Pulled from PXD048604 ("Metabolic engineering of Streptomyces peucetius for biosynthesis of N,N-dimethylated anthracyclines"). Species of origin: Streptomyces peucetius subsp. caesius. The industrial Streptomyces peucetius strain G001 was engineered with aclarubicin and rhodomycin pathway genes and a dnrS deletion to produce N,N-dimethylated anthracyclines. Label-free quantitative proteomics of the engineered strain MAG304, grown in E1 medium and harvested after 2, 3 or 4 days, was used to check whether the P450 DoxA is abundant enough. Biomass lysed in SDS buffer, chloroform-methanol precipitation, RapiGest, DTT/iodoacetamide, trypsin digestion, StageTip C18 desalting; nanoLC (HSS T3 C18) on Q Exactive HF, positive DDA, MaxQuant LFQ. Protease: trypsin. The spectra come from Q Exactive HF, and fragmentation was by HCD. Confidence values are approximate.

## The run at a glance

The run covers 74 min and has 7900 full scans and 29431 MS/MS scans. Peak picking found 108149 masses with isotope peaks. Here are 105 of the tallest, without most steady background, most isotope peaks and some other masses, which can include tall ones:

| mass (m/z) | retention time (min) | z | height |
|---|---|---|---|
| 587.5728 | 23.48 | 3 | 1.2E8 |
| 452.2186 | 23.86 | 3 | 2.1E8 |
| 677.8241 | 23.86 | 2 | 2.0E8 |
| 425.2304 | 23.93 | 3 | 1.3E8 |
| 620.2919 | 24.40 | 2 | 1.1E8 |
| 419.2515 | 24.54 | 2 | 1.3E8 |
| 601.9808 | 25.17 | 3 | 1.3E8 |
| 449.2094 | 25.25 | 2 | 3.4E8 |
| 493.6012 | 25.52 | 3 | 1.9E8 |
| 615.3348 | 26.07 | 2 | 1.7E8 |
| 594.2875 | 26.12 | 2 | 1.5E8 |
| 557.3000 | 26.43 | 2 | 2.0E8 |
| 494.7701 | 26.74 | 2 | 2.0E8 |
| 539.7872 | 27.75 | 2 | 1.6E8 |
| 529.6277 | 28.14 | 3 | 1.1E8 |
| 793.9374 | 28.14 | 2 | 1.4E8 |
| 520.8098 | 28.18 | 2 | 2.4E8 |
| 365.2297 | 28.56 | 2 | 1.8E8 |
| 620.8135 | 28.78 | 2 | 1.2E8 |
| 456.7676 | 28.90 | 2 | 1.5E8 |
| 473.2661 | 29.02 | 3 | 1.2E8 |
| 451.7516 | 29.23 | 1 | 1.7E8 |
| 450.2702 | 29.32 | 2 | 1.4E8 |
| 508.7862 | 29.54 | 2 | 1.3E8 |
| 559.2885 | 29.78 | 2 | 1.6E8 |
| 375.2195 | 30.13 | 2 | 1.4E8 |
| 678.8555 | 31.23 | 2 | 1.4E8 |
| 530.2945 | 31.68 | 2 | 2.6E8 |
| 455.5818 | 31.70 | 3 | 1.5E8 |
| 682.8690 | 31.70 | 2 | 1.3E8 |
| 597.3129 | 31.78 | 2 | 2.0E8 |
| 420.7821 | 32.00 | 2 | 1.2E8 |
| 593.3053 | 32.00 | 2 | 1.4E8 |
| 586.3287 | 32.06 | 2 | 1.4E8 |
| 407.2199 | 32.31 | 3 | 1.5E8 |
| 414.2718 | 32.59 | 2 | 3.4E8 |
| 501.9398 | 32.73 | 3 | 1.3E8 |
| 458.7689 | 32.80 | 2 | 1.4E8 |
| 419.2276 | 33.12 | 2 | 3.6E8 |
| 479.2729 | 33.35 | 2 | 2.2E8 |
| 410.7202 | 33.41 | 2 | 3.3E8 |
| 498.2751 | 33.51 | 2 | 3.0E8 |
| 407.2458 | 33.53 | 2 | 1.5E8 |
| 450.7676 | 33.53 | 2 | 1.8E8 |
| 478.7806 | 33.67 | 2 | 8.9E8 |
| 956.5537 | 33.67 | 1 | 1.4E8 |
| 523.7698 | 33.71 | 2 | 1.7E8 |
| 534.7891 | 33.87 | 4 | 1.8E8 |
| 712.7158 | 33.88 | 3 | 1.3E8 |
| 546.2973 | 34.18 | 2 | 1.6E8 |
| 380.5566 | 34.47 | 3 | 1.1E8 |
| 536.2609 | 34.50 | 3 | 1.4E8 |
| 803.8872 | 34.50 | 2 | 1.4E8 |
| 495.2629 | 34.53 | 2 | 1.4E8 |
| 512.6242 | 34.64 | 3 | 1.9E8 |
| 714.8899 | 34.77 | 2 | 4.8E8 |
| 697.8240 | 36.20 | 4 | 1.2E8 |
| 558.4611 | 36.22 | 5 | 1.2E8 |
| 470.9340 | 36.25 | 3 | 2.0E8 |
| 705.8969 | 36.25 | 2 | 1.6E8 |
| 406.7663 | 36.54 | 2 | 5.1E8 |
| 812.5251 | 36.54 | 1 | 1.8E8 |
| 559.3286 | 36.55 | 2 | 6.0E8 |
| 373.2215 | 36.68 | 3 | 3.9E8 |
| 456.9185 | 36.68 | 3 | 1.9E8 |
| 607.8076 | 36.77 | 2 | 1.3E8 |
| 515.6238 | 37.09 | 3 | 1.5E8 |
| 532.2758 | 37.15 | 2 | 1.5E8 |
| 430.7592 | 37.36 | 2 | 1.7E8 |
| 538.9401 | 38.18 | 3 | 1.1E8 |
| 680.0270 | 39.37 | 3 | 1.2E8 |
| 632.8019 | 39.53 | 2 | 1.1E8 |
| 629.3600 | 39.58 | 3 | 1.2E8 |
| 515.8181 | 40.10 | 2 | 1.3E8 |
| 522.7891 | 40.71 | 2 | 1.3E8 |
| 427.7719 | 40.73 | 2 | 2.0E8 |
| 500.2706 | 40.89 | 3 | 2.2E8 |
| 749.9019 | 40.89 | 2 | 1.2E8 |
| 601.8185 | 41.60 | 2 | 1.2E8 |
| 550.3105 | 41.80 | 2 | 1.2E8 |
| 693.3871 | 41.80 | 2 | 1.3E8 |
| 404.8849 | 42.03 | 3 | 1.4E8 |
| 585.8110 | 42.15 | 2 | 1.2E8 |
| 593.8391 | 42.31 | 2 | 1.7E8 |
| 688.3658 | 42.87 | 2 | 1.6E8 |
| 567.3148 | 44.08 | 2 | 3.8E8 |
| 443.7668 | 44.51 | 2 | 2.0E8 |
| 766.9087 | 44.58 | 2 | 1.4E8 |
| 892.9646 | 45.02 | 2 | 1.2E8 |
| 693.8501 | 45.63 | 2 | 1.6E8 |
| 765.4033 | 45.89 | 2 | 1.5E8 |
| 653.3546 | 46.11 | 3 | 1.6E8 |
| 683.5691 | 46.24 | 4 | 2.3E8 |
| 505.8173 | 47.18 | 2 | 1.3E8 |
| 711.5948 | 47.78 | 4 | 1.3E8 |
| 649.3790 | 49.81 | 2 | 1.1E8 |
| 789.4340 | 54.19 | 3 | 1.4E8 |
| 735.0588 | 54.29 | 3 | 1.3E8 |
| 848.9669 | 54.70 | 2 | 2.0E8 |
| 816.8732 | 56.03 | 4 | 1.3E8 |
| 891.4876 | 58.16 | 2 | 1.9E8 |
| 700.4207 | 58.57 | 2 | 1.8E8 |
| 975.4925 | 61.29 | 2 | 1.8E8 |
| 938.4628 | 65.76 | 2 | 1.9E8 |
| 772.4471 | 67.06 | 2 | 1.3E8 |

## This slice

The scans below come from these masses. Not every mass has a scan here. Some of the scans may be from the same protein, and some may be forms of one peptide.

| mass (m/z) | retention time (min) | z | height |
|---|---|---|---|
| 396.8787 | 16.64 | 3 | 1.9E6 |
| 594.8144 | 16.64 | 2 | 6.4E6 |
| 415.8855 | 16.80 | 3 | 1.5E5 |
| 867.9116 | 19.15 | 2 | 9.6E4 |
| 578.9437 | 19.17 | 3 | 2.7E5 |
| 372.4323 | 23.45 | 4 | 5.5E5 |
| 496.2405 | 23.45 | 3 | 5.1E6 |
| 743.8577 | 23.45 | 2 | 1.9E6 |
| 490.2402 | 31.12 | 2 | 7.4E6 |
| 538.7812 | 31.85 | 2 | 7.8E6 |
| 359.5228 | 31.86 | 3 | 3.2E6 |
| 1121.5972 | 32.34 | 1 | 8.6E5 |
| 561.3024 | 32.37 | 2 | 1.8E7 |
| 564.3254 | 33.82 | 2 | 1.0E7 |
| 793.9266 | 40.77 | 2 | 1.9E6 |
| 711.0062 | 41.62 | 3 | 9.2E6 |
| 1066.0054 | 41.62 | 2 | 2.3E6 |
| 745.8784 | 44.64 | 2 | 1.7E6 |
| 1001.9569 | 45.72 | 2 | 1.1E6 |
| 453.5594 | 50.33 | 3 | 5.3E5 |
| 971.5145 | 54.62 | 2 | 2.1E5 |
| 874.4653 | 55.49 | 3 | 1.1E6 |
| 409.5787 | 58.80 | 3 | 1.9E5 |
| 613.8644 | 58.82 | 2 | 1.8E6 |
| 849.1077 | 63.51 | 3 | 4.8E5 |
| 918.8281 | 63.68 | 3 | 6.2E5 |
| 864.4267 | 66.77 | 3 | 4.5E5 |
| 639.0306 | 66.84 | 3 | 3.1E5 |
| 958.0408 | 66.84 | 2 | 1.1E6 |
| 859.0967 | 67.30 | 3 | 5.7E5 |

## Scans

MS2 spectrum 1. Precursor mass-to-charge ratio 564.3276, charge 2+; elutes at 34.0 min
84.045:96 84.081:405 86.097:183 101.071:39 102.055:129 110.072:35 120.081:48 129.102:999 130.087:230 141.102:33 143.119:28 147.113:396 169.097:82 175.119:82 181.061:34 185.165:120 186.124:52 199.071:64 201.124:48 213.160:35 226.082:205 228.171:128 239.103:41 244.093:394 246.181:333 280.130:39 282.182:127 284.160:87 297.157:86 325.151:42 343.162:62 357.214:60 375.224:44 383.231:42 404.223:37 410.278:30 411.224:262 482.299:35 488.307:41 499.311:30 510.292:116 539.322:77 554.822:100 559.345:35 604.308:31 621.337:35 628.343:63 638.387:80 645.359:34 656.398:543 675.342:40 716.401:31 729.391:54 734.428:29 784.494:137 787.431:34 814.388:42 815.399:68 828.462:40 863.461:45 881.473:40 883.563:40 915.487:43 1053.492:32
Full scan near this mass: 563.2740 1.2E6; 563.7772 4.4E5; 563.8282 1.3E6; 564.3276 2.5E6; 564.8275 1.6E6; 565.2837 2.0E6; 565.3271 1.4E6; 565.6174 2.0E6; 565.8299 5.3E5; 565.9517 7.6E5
Fragment ions:
* 84.045 = E-H2O immonium
* 84.081 = K-NH3 immonium
* 86.097 = L/I immonium
* 102.055 = E immonium
* 129.102 = y1-H2O
* 130.087 = y1-NH3
* 147.113 = y1
* 185.165 = a2
* 201.124 = y2-NH3
* 213.160 = b2
* 645.359 = y7
* 716.401 = y8
* 787.431 = y9
* 915.487 = y11
Best match: VLGAAAGLAEGAK
Conf.: probable, 90%

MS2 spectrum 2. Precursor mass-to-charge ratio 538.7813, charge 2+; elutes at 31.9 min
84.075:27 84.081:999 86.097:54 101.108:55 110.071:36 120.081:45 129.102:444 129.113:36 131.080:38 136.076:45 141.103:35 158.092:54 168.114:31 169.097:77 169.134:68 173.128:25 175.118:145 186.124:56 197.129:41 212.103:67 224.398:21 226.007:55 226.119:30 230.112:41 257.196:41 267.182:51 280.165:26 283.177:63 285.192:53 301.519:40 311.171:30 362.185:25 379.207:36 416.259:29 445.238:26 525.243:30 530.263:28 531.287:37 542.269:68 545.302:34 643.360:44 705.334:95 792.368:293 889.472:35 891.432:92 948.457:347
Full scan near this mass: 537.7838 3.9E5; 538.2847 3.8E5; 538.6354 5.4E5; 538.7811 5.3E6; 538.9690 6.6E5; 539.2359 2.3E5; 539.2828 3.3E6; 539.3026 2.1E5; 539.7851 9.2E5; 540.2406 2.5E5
Fragment ions:
* 84.081 = K-NH3 immonium
* 101.108 = a1
* 120.081 = F immonium
* 129.113 = R immonium
* 136.076 = Y immonium
* 158.092 = y1-NH3
* 168.114 = b2-H2O
* 169.097 = b2-NH3
* 175.118 = y1
* 186.124 = b2
* 257.196 = a3
* 267.182 = b3-H2O
* 285.192 = b3
* 362.185 = y3-NH3
* 379.207 = y3
* 525.243 = y4-NH3
* 530.263 = parent-NH3++
* 542.269 = y4
* 705.334 = y5
* 792.368 = y6
* 891.432 = y7
* 948.457 = y8
Best match: KGVSYYGFR
Conf.: secure, 99%
Looks chimeric with: AGTVPVTVTEKDGALR, 3+, precursor 538.63. Ions: b3 230.112, y4 416.259, y5 531.287, y8 889.472

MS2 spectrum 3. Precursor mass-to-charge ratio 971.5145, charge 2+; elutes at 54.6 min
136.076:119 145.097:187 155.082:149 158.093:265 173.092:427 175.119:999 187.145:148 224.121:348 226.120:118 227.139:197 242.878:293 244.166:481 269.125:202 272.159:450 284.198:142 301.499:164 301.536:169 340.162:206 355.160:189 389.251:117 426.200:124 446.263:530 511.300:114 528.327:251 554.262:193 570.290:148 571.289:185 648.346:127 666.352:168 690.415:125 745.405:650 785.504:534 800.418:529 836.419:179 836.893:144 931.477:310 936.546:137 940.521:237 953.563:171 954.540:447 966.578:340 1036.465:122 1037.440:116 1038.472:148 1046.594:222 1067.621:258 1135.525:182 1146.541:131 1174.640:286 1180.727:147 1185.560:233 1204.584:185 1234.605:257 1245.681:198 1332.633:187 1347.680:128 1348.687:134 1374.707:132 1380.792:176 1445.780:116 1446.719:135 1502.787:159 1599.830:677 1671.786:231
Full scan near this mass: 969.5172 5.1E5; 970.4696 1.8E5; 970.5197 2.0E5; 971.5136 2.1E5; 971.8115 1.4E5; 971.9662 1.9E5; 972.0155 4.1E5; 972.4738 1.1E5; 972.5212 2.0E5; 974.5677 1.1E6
Fragment ions:
* 145.097 = a2
* 155.082 = b2-H2O
* 158.093 = y1-NH3
* 173.092 = b2
* 175.119 = y1
* 226.120 = int(APG)
* 244.166 = a3
* 272.159 = b3
* 355.160 = int(PGAE)
* 389.251 = y3
* 426.200 = int(PGAEA)
* 690.415 = y6
* 800.418 = y15++
* 1046.594 = y9
* 1174.640 = y10
* 1234.605 = b13-H2O
* 1245.681 = y11
* 1374.707 = y12
* 1445.780 = y13
* 1502.787 = y14
* 1599.830 = y15
Best match: TAVAPGAEAQDQLSTLLTR
Conf.: secure, 99%

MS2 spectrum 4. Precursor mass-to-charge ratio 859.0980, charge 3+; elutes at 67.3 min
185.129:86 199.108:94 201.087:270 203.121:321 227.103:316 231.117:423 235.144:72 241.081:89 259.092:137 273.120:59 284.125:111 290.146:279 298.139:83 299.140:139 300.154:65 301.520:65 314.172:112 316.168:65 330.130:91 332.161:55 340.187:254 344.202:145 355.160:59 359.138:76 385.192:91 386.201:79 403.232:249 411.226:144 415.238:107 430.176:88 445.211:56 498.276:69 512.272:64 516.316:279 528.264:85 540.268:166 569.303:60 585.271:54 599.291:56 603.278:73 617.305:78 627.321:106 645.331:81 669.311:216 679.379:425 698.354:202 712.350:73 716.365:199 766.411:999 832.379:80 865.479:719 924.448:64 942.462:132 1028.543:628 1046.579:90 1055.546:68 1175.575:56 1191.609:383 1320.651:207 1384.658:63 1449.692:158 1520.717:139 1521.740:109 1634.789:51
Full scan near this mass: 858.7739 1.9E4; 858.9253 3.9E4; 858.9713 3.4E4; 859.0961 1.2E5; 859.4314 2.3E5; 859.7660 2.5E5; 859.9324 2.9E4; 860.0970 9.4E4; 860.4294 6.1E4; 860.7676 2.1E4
Fragment ions:
* 185.129 = int(IA)
* 199.108 = int(PE-CO)
* 201.087 = int(AE)
* 203.121 = a2
* 227.103 = int(PE)
* 231.117 = b2
* 241.081 = int(EE-H2O)
* 259.092 = int(EE)
* 273.120 = y2-NH3
* 290.146 = y2
* 298.139 = int(APE)
* 314.172 = int(IAE)
* 316.168 = int(MIA)
* 330.130 = int(AEE)
* 340.187 = int(PEI)
* 344.202 = b3
* 386.201 = y3-NH3
* 403.232 = y3
* 411.226 = int(APEI)
* 415.238 = b4
* 445.211 = int(MIAE)
* 516.316 = y4
* 540.268 = int(PEIAE)
* 627.321 = b6-H2O
* 645.331 = b6
* 669.311 = int(PEIAEE)
* 679.379 = y5
* 698.354 = b7-H2O
* 716.365 = b7
* 766.411 = y6
* 865.479 = y7
* 924.448 = b9-H2O
* 942.462 = b9
* 1028.543 = y8
* 1055.546 = b10
* 1191.609 = y9
* 1320.651 = y10
* 1384.658 = b13
* 1449.692 = y11
* 1520.717 = y12
Best match: VMIAETAPEIAEEYYVSYLLDR
Conf.: secure, 99%

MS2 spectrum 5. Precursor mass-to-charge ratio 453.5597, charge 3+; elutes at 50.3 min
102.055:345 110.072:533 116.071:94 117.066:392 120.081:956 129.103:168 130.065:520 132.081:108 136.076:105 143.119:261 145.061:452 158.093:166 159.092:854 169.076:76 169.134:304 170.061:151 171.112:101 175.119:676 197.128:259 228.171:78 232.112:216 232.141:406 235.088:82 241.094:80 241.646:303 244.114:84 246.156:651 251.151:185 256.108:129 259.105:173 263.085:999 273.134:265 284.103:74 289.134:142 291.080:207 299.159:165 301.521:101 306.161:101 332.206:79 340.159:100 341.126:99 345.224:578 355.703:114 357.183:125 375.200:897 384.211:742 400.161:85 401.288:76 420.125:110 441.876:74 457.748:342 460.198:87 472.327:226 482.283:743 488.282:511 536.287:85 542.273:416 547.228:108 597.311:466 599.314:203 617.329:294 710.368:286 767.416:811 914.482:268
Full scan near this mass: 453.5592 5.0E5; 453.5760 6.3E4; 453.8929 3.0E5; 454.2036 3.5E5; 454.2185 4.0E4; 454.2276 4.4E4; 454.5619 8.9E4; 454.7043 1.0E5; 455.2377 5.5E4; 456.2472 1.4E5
Fragment ions:
* 110.072 = H immonium
* 117.066 = a2
* 120.081 = F immonium
* 143.119 = int(GL-CO)
* 145.061 = b2
* 158.093 = y1-NH3
* 159.092 = W immonium
* 171.112 = int(GL)
* 175.119 = y1
* 232.141 = y2
* 241.094 = b3-H2O
* 241.646 = y4++
* 251.151 = int(HL)
* 259.105 = b3
* 299.159 = y5++
* 345.224 = y3
* 355.703 = y6++
* 384.211 = y7++
* 457.748 = y8++
* 482.283 = y4
* 542.273 = y9-NH3++
* 597.311 = y5
* 767.416 = y7
* 914.482 = y8
Best match: SGNWFGLDHLGR
Conf.: secure, 99%

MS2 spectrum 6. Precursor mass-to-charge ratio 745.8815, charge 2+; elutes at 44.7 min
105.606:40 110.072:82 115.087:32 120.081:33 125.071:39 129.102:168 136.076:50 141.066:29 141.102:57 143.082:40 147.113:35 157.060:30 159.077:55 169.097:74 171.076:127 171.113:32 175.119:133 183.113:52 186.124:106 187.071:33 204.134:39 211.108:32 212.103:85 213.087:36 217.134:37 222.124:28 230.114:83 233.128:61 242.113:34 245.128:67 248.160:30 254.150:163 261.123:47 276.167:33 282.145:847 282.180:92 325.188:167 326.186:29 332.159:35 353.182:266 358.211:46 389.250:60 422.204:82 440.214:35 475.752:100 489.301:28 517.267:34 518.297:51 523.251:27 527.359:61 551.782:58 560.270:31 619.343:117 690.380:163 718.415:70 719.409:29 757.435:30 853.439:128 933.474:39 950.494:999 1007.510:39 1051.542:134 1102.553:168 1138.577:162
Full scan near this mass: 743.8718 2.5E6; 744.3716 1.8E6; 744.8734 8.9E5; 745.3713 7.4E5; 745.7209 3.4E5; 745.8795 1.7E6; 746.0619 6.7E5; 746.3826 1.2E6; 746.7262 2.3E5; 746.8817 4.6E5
Fragment ions:
* 115.087 = int(AA-CO)
* 136.076 = Y immonium
* 141.066 = int(AS-H2O)
* 143.082 = int(AA)
* 159.077 = int(AS)
* 171.113 = int(VA)
* 175.119 = y1
* 183.113 = a2
* 211.108 = b2
* 212.103 = int(AAS-H2O)
* 230.114 = int(AAS)
* 233.128 = int(PY-CO)
* 254.150 = a3
* 261.123 = int(PY)
* 276.167 = y2
* 282.145 = b3
* 325.188 = a4
* 332.159 = int(PYA)
* 353.182 = b4
* 389.250 = y3
* 422.204 = b5-H2O
* 440.214 = b5
* 475.752 = y8++
* 517.267 = y9-H2O++
* 518.297 = y4
* 523.251 = b6-H2O
* 619.343 = y5
* 690.380 = y6
* 853.439 = y7
* 933.474 = y8-NH3
* 950.494 = y8
* 1051.542 = y9
* 1138.577 = y10
Best match: [-17.0265]-QVAASTPYATELTR
Conf.: secure, 99%

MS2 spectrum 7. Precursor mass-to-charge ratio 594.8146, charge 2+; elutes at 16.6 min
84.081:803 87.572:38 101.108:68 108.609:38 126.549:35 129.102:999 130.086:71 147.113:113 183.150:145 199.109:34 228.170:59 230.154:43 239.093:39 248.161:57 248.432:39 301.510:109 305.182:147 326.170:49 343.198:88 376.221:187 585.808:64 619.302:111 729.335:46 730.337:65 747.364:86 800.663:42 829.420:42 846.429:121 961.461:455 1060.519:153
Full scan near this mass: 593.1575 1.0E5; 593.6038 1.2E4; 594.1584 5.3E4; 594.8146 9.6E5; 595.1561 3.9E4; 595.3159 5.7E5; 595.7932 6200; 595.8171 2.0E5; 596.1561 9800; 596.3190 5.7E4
Fragment ions:
* 84.081 = K-NH3 immonium
* 101.108 = a1
* 129.102 = y1-H2O
* 130.086 = y1-NH3
* 147.113 = y1
* 228.170 = b2
* 230.154 = y2-H2O
* 248.161 = y2
* 305.182 = y3
* 326.170 = b3-NH3
* 343.198 = b3
* 376.221 = y4
* 585.808 = parent-H2O++
* 619.302 = y6
* 730.337 = y7-NH3
* 747.364 = y7
* 846.429 = y8
* 961.461 = y9
* 1060.519 = y10
Best match: KVDVQNEAGTK
Conf.: secure, 99%

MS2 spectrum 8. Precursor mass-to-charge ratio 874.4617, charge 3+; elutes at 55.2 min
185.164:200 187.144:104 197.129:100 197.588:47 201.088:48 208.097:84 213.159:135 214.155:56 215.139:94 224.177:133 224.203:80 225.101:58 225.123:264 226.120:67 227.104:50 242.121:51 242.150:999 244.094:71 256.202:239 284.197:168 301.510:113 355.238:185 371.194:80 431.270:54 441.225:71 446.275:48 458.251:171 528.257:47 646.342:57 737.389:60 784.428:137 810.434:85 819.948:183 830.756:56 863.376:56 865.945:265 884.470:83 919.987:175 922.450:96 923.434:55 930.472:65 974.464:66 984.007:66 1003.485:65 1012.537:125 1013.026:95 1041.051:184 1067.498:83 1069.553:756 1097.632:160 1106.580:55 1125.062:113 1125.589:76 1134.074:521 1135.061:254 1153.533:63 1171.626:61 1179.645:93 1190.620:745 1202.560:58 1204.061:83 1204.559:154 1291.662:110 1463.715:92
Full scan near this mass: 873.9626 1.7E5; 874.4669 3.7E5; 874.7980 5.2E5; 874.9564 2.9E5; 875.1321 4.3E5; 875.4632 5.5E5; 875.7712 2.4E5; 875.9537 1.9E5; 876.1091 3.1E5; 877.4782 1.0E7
Fragment ions:
* 201.088 = int(AE)
* 214.155 = a2
* 225.123 = b2-NH3
* 226.120 = int(PAG)
* 227.104 = int(EP)
* 242.150 = b2
* 244.094 = int(EGG)
* 284.197 = int(GLL)
* 355.238 = b3
* 371.194 = int(QLE)
* 446.275 = y4
* 646.342 = y6
* 784.428 = y16++
* 819.948 = y17++
* 884.470 = y18++
* 919.987 = y19++
* 984.007 = y20++
* 1012.537 = y21++
* 1041.051 = y22++
* 1069.553 = y23++
* 1097.632 = y11
* 1125.062 = y24-H2O++
* 1134.074 = y24++
* 1190.620 = y25++
Best match: LQLEGGGQAEAGAGREPAGLLAELSAR
Conf.: secure, 99%

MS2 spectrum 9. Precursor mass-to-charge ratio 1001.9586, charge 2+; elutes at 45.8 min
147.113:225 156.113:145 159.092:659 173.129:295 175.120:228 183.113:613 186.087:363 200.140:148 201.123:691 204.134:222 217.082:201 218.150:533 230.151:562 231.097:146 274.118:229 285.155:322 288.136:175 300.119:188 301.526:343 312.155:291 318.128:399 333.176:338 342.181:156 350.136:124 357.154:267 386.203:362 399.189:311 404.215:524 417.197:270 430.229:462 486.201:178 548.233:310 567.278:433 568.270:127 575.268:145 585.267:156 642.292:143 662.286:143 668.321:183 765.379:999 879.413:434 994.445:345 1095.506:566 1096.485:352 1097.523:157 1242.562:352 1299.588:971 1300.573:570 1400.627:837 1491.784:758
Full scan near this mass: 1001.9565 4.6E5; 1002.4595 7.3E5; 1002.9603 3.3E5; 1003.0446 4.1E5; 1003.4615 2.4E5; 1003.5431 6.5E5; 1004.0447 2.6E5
Fragment ions:
* 147.113 = y1
* 159.092 = W immonium
* 173.129 = a2
* 183.113 = b2-H2O
* 200.140 = y2-H2O
* 201.123 = b2
* 217.082 = int(ES)
* 218.150 = y2
* 231.097 = int(TE)
* 274.118 = int(SW)
* 288.136 = int(WT)
* 300.119 = int(TES-H2O)
* 312.155 = b3-H2O
* 318.128 = int(TES)
* 333.176 = y3
* 350.136 = int(YAD)
* 386.203 = y4-H2O
* 399.189 = b4-H2O
* 404.215 = y4
* 417.197 = b4
* 548.233 = int(PTYAD)
* 567.278 = y5
* 585.267 = b5-H2O
* 668.321 = y6
* 765.379 = y7
* 879.413 = y8
* 994.445 = y9
* 1095.506 = y10
* 1242.562 = y11
* 1299.588 = y12
* 1400.627 = y13
Best match: VTESWTGFTDNPTYADAK
Conf.: secure, 99%

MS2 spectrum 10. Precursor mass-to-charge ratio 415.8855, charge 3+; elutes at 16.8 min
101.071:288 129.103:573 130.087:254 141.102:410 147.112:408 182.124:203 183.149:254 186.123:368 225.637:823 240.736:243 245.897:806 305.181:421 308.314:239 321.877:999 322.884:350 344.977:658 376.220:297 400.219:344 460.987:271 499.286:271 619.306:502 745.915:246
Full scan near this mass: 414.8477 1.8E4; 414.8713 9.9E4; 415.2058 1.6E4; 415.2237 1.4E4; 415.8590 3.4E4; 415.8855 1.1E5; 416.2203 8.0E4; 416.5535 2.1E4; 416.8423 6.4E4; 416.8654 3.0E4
Relative to scan 7, the neutral mass is about 57.02 Da heavier. The peaks in common include that scan's y1, y3, y4 and y6. Moved by the same mass: that scan's b3 to 400.219.
Fragment ions:
* 101.071 = Q immonium
* 129.103 = y1-H2O
* 130.087 = y1-NH3
* 147.112 = y1
* 186.123 = b1
* 305.181 = y3
* 376.220 = y4
* 400.219 = b3
* 499.286 = b4
* 619.306 = y6
Best match: [+57.0215]-KVDVQNEAGTK
Conf.: uncertain, 60%
Next best: K[+57.0215]VDVQNEAGTK [outside chance, 30%]
Positional isomers that this scan does not fully resolve.

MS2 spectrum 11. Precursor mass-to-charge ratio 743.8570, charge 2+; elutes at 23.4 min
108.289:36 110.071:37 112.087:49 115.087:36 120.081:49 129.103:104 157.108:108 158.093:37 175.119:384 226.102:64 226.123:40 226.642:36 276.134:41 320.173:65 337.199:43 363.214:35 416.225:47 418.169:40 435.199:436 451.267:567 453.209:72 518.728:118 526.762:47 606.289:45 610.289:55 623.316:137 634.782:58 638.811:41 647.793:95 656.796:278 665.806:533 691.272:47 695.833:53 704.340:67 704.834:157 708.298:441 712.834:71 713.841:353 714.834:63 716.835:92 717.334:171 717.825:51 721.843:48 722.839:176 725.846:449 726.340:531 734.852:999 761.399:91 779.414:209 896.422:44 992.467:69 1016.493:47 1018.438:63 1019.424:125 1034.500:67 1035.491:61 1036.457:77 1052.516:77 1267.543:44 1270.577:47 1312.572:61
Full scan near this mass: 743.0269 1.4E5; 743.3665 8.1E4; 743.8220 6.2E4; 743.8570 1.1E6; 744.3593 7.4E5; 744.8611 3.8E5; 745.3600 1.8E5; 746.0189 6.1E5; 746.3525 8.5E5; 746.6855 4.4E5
Fragment ions:
* 112.087 = R-NH3 immonium
* 157.108 = y1-H2O
* 158.093 = y1-NH3
* 175.119 = y1
* 320.173 = b2
* 418.169 = b3-NH3
* 435.199 = b3
* 451.267 = y3
* 518.728 = b9++
* 526.762 = y9++
* 606.289 = y5-NH3
* 623.316 = y5
* 647.793 = b11-H2O++
* 656.796 = b11++
* 665.806 = y11++
* 691.272 = b6-NH3
* 708.298 = b6
* 734.852 = parent-H2O++
* 761.399 = y6-H2O
* 779.414 = y6
* 1018.438 = b9-H2O
* 1019.424 = b9-NH3
* 1034.500 = y9-H2O
* 1035.491 = y9-NH3
* 1036.457 = b9
* 1052.516 = y9
Best match: RYDTGDRGDYLR
Conf.: secure, 99%

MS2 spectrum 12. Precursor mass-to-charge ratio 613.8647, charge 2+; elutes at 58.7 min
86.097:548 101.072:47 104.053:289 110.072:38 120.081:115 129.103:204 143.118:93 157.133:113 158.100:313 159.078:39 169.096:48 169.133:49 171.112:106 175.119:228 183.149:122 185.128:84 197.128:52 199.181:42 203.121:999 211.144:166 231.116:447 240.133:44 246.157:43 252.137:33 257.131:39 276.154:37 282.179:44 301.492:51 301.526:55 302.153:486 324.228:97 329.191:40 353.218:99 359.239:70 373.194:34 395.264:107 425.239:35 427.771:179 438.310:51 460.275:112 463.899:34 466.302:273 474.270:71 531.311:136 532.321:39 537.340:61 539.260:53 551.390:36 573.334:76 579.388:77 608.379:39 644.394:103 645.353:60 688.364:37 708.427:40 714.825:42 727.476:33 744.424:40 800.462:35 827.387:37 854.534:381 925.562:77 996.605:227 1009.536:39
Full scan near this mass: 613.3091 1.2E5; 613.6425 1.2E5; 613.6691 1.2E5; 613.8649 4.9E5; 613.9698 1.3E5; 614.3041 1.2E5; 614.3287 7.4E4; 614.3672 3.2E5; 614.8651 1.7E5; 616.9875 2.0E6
Fragment ions:
* 86.097 = L/I immonium
* 104.053 = M immonium
* 129.103 = y1-H2O
* 143.118 = int(VA-CO)
* 157.133 = int(IA-CO)
* 169.096 = int(AP)
* 171.112 = int(VA)
* 183.149 = int(PL-CO)
* 185.128 = int(IA)
* 203.121 = a2
* 211.144 = int(PL)
* 231.116 = b2
* 240.133 = int(AAP)
* 276.154 = y2
* 282.179 = int(APL)
* 302.153 = b3
* 324.228 = int(PLI)
* 353.218 = int(AAPL)
* 373.194 = b4
* 395.264 = int(APLI)
* 427.771 = y8++
* 460.275 = y4
* 466.302 = int(PLIAA)
* 531.311 = y5
* 579.388 = int(PLIAAI)
* 644.394 = y6
* 854.534 = y8
* 925.562 = y9
* 996.605 = y10
Best match: MVAAPLIAAIEK
Conf.: secure, 99%

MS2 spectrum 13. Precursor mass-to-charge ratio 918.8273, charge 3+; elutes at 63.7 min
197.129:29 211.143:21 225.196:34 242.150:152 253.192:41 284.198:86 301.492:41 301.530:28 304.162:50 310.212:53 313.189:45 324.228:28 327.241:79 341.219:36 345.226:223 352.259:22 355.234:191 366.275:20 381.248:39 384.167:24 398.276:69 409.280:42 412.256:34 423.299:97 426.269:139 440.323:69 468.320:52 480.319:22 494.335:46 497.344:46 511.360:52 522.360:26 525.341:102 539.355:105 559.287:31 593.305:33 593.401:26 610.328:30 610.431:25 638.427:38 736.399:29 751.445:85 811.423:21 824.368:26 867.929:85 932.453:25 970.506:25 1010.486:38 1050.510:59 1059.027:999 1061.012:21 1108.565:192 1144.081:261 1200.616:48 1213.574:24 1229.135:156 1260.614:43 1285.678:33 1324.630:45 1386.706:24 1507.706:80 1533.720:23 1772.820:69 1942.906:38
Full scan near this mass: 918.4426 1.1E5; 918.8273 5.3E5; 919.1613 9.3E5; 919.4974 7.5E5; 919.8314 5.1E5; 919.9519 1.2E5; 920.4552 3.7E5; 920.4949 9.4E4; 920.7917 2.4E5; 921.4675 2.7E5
Fragment ions:
* 197.129 = int(VP)
* 242.150 = int(GLA)
* 284.198 = int(LLG)
* 327.241 = a4
* 341.219 = int(GLAV)
* 345.226 = y3
* 355.234 = b4
* 381.248 = int(LAVP)
* 440.323 = a5
* 468.320 = b5
* 511.360 = a6
* 539.355 = b6
* 610.328 = int(PGVEAR)
* 610.431 = a7
* 638.427 = b7
* 736.399 = y6
* 867.929 = y16++
* 932.453 = y17++
* 1010.486 = y19++
* 1050.510 = y20-NH3++
* 1059.027 = y20++
* 1108.565 = y21++
* 1144.081 = y22++
* 1200.616 = y23++
* 1229.135 = y24++
* 1285.678 = y25++
* 1507.706 = y14
Best match: ALLGLAVPGVEARPC[+57.0215]GSAGLEYLDVAR
Conf.: probable, 90%

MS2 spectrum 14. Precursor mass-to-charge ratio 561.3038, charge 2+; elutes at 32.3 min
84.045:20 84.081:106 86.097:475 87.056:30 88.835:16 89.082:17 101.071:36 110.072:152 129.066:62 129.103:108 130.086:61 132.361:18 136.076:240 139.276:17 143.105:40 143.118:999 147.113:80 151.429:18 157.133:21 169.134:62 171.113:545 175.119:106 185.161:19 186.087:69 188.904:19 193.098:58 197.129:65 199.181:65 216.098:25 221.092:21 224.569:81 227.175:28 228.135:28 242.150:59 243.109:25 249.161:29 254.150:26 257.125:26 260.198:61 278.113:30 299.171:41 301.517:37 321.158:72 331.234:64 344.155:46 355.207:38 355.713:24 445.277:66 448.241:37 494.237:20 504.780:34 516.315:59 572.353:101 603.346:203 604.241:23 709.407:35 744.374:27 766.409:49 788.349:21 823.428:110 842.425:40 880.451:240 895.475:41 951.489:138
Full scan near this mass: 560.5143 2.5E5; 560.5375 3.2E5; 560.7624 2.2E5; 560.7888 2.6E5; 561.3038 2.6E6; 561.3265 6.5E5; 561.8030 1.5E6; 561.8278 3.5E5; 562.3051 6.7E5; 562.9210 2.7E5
Fragment ions:
* 84.081 = K-NH3 immonium
* 86.097 = L/I immonium
* 87.056 = N immonium
* 101.071 = int(AG-CO)
* 129.066 = int(AG)
* 129.103 = y1-H2O
* 130.086 = y1-NH3
* 136.076 = Y immonium
* 143.118 = a2
* 147.113 = y1
* 171.113 = b2
* 186.087 = int(AN)
* 193.098 = int(GY-CO)
* 221.092 = int(GY)
* 242.150 = b3
* 257.125 = int(ANA)
* 260.198 = y2
* 278.113 = int(GGY)
* 299.171 = b4
* 331.234 = y3
* 344.155 = int(SANA)
* 445.277 = y4
* 516.315 = y5
* 603.346 = y6
* 766.409 = y7
* 823.428 = y8
* 880.451 = y9
* 951.489 = y10
Best match: GLAGGYSANALK
Conf.: secure, 99%

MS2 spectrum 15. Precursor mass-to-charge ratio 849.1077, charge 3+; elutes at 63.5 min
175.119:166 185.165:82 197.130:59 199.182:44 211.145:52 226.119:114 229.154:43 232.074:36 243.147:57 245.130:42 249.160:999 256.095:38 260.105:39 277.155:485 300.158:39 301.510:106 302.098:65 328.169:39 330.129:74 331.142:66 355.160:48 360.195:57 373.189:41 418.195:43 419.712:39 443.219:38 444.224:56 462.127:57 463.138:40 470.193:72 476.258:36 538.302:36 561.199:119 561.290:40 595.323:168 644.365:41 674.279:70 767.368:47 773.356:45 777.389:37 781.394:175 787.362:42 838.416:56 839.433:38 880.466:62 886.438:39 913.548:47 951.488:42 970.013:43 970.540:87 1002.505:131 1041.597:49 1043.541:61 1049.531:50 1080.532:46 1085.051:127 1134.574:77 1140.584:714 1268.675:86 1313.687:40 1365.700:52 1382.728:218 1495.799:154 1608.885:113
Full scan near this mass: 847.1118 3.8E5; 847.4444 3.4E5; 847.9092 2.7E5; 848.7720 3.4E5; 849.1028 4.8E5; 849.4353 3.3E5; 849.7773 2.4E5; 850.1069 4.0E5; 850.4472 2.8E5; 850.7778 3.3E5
Fragment ions: none made
Best match: none found
Some peaks fit a peptide that may have been co-isolated: YLVNDAC[+57.0215]VLLNKPYVWGSIYR, 3+, precursor 848.45. Ions: y1 175.119, b2 277.155, y4 538.302, y5 595.323, y6 781.394, y7 880.466, y9 1140.584, y10 1268.675, y11 1382.728, y12 1495.799, y13 1608.885

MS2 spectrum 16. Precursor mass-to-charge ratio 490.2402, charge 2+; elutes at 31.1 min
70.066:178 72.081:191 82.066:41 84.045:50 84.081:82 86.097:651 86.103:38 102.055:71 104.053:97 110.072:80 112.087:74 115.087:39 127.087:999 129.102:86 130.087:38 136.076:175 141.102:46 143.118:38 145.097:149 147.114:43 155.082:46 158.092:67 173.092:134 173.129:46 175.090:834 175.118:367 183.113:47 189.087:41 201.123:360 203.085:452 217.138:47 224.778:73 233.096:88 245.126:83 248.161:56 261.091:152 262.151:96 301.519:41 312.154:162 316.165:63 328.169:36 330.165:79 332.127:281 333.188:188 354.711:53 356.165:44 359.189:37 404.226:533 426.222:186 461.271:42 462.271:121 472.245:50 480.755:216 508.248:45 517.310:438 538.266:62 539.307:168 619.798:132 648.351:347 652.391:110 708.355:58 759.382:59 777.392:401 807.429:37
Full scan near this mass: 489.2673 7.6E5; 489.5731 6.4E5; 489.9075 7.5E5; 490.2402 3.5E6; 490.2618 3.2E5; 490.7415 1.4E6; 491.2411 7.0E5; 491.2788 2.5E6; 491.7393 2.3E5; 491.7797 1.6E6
Fragment ions:
* 84.045 = E-H2O immonium
* 86.097 = L/I immonium
* 102.055 = E immonium
* 104.053 = M immonium
* 112.087 = R-NH3 immonium
* 158.092 = y1-NH3
* 175.090 = a2
* 175.118 = y1
* 203.085 = b2
* 233.096 = int(ME-CO)
* 245.126 = y2-NH3
* 261.091 = int(ME)
* 262.151 = y2
* 316.165 = y3-NH3
* 332.127 = b3
* 333.188 = y3
* 404.226 = y4
* 517.310 = y5
* 648.351 = y6
* 759.382 = y7-H2O
* 777.392 = y7
Best match: AMEMIAASR
Conf.: secure, 99%

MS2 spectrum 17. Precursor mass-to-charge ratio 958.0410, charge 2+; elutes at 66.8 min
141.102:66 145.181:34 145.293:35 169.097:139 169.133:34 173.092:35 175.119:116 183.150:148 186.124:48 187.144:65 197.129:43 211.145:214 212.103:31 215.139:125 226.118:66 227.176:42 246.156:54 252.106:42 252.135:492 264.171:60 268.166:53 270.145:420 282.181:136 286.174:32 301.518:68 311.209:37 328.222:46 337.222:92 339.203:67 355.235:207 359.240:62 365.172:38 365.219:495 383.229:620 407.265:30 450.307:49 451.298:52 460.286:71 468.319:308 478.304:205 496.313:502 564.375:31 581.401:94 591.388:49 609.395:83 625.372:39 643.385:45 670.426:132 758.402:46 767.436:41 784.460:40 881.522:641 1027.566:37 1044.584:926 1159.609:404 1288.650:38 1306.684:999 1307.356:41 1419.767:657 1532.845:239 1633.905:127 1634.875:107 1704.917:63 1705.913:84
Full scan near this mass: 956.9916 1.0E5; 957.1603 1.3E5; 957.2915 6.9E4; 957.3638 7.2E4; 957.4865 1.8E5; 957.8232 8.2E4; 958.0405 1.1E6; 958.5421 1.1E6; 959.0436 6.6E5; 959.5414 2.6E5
Fragment ions:
* 141.102 = int(PA-CO)
* 169.097 = int(PA)
* 173.092 = int(AT)
* 175.119 = y1
* 183.150 = a2
* 187.144 = int(TL-CO)
* 197.129 = int(TL-H2O)
* 211.145 = b2
* 212.103 = int(PN)
* 215.139 = int(TL)
* 227.176 = int(LI)
* 246.156 = y2
* 252.135 = int(PAT-H2O)
* 264.171 = b3-H2O
* 268.166 = int(ATL-H2O)
* 270.145 = int(PAT)
* 282.181 = b3
* 286.174 = int(ATL)
* 328.222 = int(TLI)
* 355.235 = a4
* 359.240 = y3
* 365.219 = b4-H2O
* 383.229 = b4
* 460.286 = y4
* 468.319 = a5
* 478.304 = b5-H2O
* 496.313 = b5
* 581.401 = a6
* 591.388 = b6-H2O
* 609.395 = b6
* 643.385 = int(PATLIF)
* 670.426 = y6
* 767.436 = y7-NH3
* 784.460 = y7
* 881.522 = y8
* 1027.566 = y9-NH3
* 1044.584 = y9
* 1159.609 = y10
* 1306.684 = y11
* 1419.767 = y12
* 1532.845 = y13
* 1633.905 = y14
* 1704.917 = y15
* 1705.913 = y15 13C
Best match: LPATLIFDYPNPLTLAR
Conf.: secure, 99%

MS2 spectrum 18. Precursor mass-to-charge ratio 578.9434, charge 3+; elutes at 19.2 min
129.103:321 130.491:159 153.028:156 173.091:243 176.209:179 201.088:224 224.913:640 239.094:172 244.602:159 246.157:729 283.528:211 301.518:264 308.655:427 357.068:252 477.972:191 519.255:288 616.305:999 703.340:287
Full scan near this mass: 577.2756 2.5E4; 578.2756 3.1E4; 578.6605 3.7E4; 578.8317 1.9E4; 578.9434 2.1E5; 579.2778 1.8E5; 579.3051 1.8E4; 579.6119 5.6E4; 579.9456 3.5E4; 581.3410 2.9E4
Fragment ions:
* 173.091 = a2
* 201.088 = b2
* 246.157 = y2
* 308.655 = y6++
* 519.255 = y5
* 616.305 = y6
* 703.340 = y7
Best match: AETKVDETASSPASDAR
Conf.: probable, 90%

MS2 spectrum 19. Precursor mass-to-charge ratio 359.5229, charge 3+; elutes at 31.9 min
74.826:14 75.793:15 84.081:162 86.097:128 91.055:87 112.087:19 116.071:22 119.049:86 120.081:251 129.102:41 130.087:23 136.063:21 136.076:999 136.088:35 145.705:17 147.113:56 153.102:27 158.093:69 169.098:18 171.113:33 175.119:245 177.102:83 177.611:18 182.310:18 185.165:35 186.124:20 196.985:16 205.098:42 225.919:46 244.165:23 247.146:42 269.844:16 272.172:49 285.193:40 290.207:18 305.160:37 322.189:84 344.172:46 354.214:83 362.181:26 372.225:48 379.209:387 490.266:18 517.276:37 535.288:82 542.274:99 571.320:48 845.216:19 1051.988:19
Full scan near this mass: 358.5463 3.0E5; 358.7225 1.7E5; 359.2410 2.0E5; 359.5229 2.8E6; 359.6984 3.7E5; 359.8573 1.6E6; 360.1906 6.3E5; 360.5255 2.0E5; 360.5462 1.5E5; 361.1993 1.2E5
Same neutral mass as scan 2, at another charge and at about the same time. Shared peaks include scan 2's b2, b3, y1, y3 and y4.
Fragment ions:
* 84.081 = K-NH3 immonium
* 112.087 = R-NH3 immonium
* 120.081 = F immonium
* 136.076 = Y immonium
* 158.093 = y1-NH3
* 169.098 = b2-NH3
* 175.119 = y1
* 177.102 = int(GF-CO)
* 177.611 = b4-H2O++
* 186.124 = b2
* 205.098 = int(GF)
* 285.193 = b3
* 305.160 = y2-NH3
* 322.189 = y2
* 354.214 = b4-H2O
* 362.181 = y3-NH3
* 372.225 = b4
* 379.209 = y3
* 517.276 = b5-H2O
* 535.288 = b5
* 542.274 = y4
Best match: KGVSYYGFR
Conf.: secure, 99%

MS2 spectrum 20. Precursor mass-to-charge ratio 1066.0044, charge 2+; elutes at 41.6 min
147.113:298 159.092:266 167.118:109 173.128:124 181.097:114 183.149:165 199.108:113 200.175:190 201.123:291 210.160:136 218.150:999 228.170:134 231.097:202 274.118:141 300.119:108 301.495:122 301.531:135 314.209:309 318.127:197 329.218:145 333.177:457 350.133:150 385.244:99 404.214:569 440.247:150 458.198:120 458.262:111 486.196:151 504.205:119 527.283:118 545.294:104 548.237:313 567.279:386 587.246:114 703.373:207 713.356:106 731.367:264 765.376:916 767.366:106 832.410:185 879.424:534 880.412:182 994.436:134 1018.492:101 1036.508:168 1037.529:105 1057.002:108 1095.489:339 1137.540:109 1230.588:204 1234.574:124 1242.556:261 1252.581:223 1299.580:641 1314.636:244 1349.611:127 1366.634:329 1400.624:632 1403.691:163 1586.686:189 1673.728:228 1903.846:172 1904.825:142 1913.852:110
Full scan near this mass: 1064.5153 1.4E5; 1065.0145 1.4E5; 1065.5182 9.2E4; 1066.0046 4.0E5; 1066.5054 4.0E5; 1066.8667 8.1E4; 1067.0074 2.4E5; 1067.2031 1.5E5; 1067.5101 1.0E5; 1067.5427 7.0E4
Relative to scan 9, the neutral mass is about 128.09 Da heavier. The peaks in common include scan 9's y5, y7, y8, y9, y10, y11, y12 and y13. Shifted by that mass: scan 9's b2 to 329.218 (b3 here), b4 to 545.294 (b5 here).
Fragment ions:
* 147.113 = y1
* 159.092 = W immonium
* 181.097 = int(PT-H2O)
* 199.108 = int(PT)
* 200.175 = a2
* 201.123 = y2-NH3
* 210.160 = b2-H2O
* 218.150 = y2
* 228.170 = b2
* 231.097 = int(TE)
* 274.118 = int(SW)
* 300.119 = int(TES-H2O)
* 318.127 = int(TES)
* 329.218 = b3
* 333.177 = y3
* 350.133 = int(YAD)
* 404.214 = y4
* 440.247 = b4-H2O
* 458.262 = b4
* 504.205 = int(TESW)
* 527.283 = b5-H2O
* 545.294 = b5
* 548.237 = int(PTYAD)
* 567.279 = y5
* 703.373 = a6
* 713.356 = b6-H2O
* 731.367 = b6
* 765.376 = y7
* 832.410 = b7
* 879.424 = y8
* 994.436 = y9
* 1018.492 = b9-H2O
* 1036.508 = b9
* 1057.002 = parent-H2O++
* 1095.489 = y10
* 1137.540 = b10
* 1234.574 = b11-H2O
* 1242.556 = y11
* 1252.581 = b11
* 1299.580 = y12
* 1349.611 = b12-NH3
* 1366.634 = b12
* 1400.624 = y13
* 1586.686 = y14
* 1673.728 = y15
* 1903.846 = y17
* 1913.852 = b17
Best match: KVTESWTGFTDNPTYADAK
Conf.: secure, 99%

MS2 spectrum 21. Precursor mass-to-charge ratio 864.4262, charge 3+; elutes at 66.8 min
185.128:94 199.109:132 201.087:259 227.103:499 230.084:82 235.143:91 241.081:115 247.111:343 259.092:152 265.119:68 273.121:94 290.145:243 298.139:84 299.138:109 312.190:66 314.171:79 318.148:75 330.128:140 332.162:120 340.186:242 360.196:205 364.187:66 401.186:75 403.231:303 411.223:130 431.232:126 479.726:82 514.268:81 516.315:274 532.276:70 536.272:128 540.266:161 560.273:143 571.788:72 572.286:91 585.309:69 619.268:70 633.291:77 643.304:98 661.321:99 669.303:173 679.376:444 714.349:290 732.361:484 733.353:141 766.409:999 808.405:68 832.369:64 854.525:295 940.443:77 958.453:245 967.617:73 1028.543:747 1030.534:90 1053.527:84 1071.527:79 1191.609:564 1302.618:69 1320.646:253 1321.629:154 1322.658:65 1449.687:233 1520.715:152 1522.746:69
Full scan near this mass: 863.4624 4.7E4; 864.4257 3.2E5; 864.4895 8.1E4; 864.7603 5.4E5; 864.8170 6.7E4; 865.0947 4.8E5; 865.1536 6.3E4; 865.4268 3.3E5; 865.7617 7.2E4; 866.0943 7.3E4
Relative to scan 4, the neutral mass is about 15.98 Da heavier. The peaks in common include that scan's y4, y5, y6, y8, y9, y10, y11 and y12. Moved by the same mass: that scan's b3 to 360.196, b4 to 431.232, b6 to 661.321, b7 to 732.361, b9 to 958.453.
Fragment ions:
* 185.128 = int(IA)
* 199.109 = int(PE-CO)
* 201.087 = int(AE)
* 227.103 = int(PE)
* 241.081 = int(EE-H2O)
* 247.111 = b2
* 259.092 = int(EE)
* 273.121 = y2-NH3
* 290.145 = y2
* 298.139 = int(APE)
* 314.171 = int(IAE)
* 330.128 = int(AEE)
* 332.162 = int(M[+15.9949]IA)
* 340.186 = int(PEI)
* 360.196 = b3
* 364.187 = int(SYL)
* 403.231 = y3
* 411.223 = int(APEI)
* 431.232 = b4
* 516.315 = y4
* 532.276 = a5
* 540.266 = int(PEIAE)
* 560.273 = b5
* 661.321 = b6
* 679.376 = y5
* 714.349 = b7-H2O
* 732.361 = b7
* 766.409 = y6
* 808.405 = y13-H2O++
* 940.443 = b9-H2O
* 958.453 = b9
* 1028.543 = y8
* 1053.527 = b10-H2O
* 1191.609 = y9
* 1320.646 = y10
* 1449.687 = y11
* 1520.715 = y12
Best match: VM[+15.9949]IAETAPEIAEEYYVSYLLDR
Conf.: secure, 99%

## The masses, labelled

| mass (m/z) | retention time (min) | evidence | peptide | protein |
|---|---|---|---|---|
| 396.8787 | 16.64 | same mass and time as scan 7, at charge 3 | KVDVQNEAGTK | - |
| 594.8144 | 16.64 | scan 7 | KVDVQNEAGTK | - |
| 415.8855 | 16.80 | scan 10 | [+57.0215]-KVDVQNEAGTK (site uncertain) | - |
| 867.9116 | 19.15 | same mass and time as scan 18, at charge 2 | AETKVDETASSPASDAR | - |
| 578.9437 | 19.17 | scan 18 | AETKVDETASSPASDAR | - |
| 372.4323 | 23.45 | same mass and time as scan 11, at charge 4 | RYDTGDRGDYLR | - |
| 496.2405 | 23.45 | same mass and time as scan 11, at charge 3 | RYDTGDRGDYLR | - |
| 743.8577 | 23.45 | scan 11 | RYDTGDRGDYLR | - |
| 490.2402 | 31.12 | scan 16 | AMEMIAASR | atpG |
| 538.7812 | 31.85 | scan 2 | KGVSYYGFR | atpG |
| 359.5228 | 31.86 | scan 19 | KGVSYYGFR | atpG |
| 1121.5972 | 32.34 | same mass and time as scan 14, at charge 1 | GLAGGYSANALK | atpG |
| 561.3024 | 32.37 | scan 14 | GLAGGYSANALK | atpG |
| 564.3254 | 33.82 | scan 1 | VLGAAAGLAEGAK | - |
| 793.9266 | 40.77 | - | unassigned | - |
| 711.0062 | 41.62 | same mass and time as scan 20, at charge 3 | KVTESWTGFTDNPTYADAK | atpG |
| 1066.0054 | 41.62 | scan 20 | KVTESWTGFTDNPTYADAK | atpG |
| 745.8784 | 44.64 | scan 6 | [-17.0265]-QVAASTPYATELTR | atpG |
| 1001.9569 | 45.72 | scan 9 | VTESWTGFTDNPTYADAK | atpG |
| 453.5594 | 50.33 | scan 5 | SGNWFGLDHLGR | - |
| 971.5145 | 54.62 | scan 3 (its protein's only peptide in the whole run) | TAVAPGAEAQDQLSTLLTR | dnrF (rests on one peptide) |
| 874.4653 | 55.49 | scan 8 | LQLEGGGQAEAGAGREPAGLLAELSAR | - |
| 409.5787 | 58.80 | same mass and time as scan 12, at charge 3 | MVAAPLIAAIEK | atpG |
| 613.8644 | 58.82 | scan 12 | MVAAPLIAAIEK | atpG |
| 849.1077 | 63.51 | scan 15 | unassigned | - |
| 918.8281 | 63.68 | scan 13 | ALLGLAVPGVEARPC[+57.0215]GSAGLEYLDVAR | - |
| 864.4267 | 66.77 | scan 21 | VM[+15.9949]IAETAPEIAEEYYVSYLLDR | - |
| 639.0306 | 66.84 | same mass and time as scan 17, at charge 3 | LPATLIFDYPNPLTLAR | - |
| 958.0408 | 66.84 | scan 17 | LPATLIFDYPNPLTLAR | - |
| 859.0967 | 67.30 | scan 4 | VMIAETAPEIAEEYYVSYLLDR | - |

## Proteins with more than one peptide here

- Scans 2, 6, 9, 12, 14, 16, 19 and 20: 7 peptides of ATP synthase gamma chain (atpG, A0ABY6IES3). These scans cover residues 24-32, 39-52, 87-98, 122-130 and 133-163 of its 305 residues.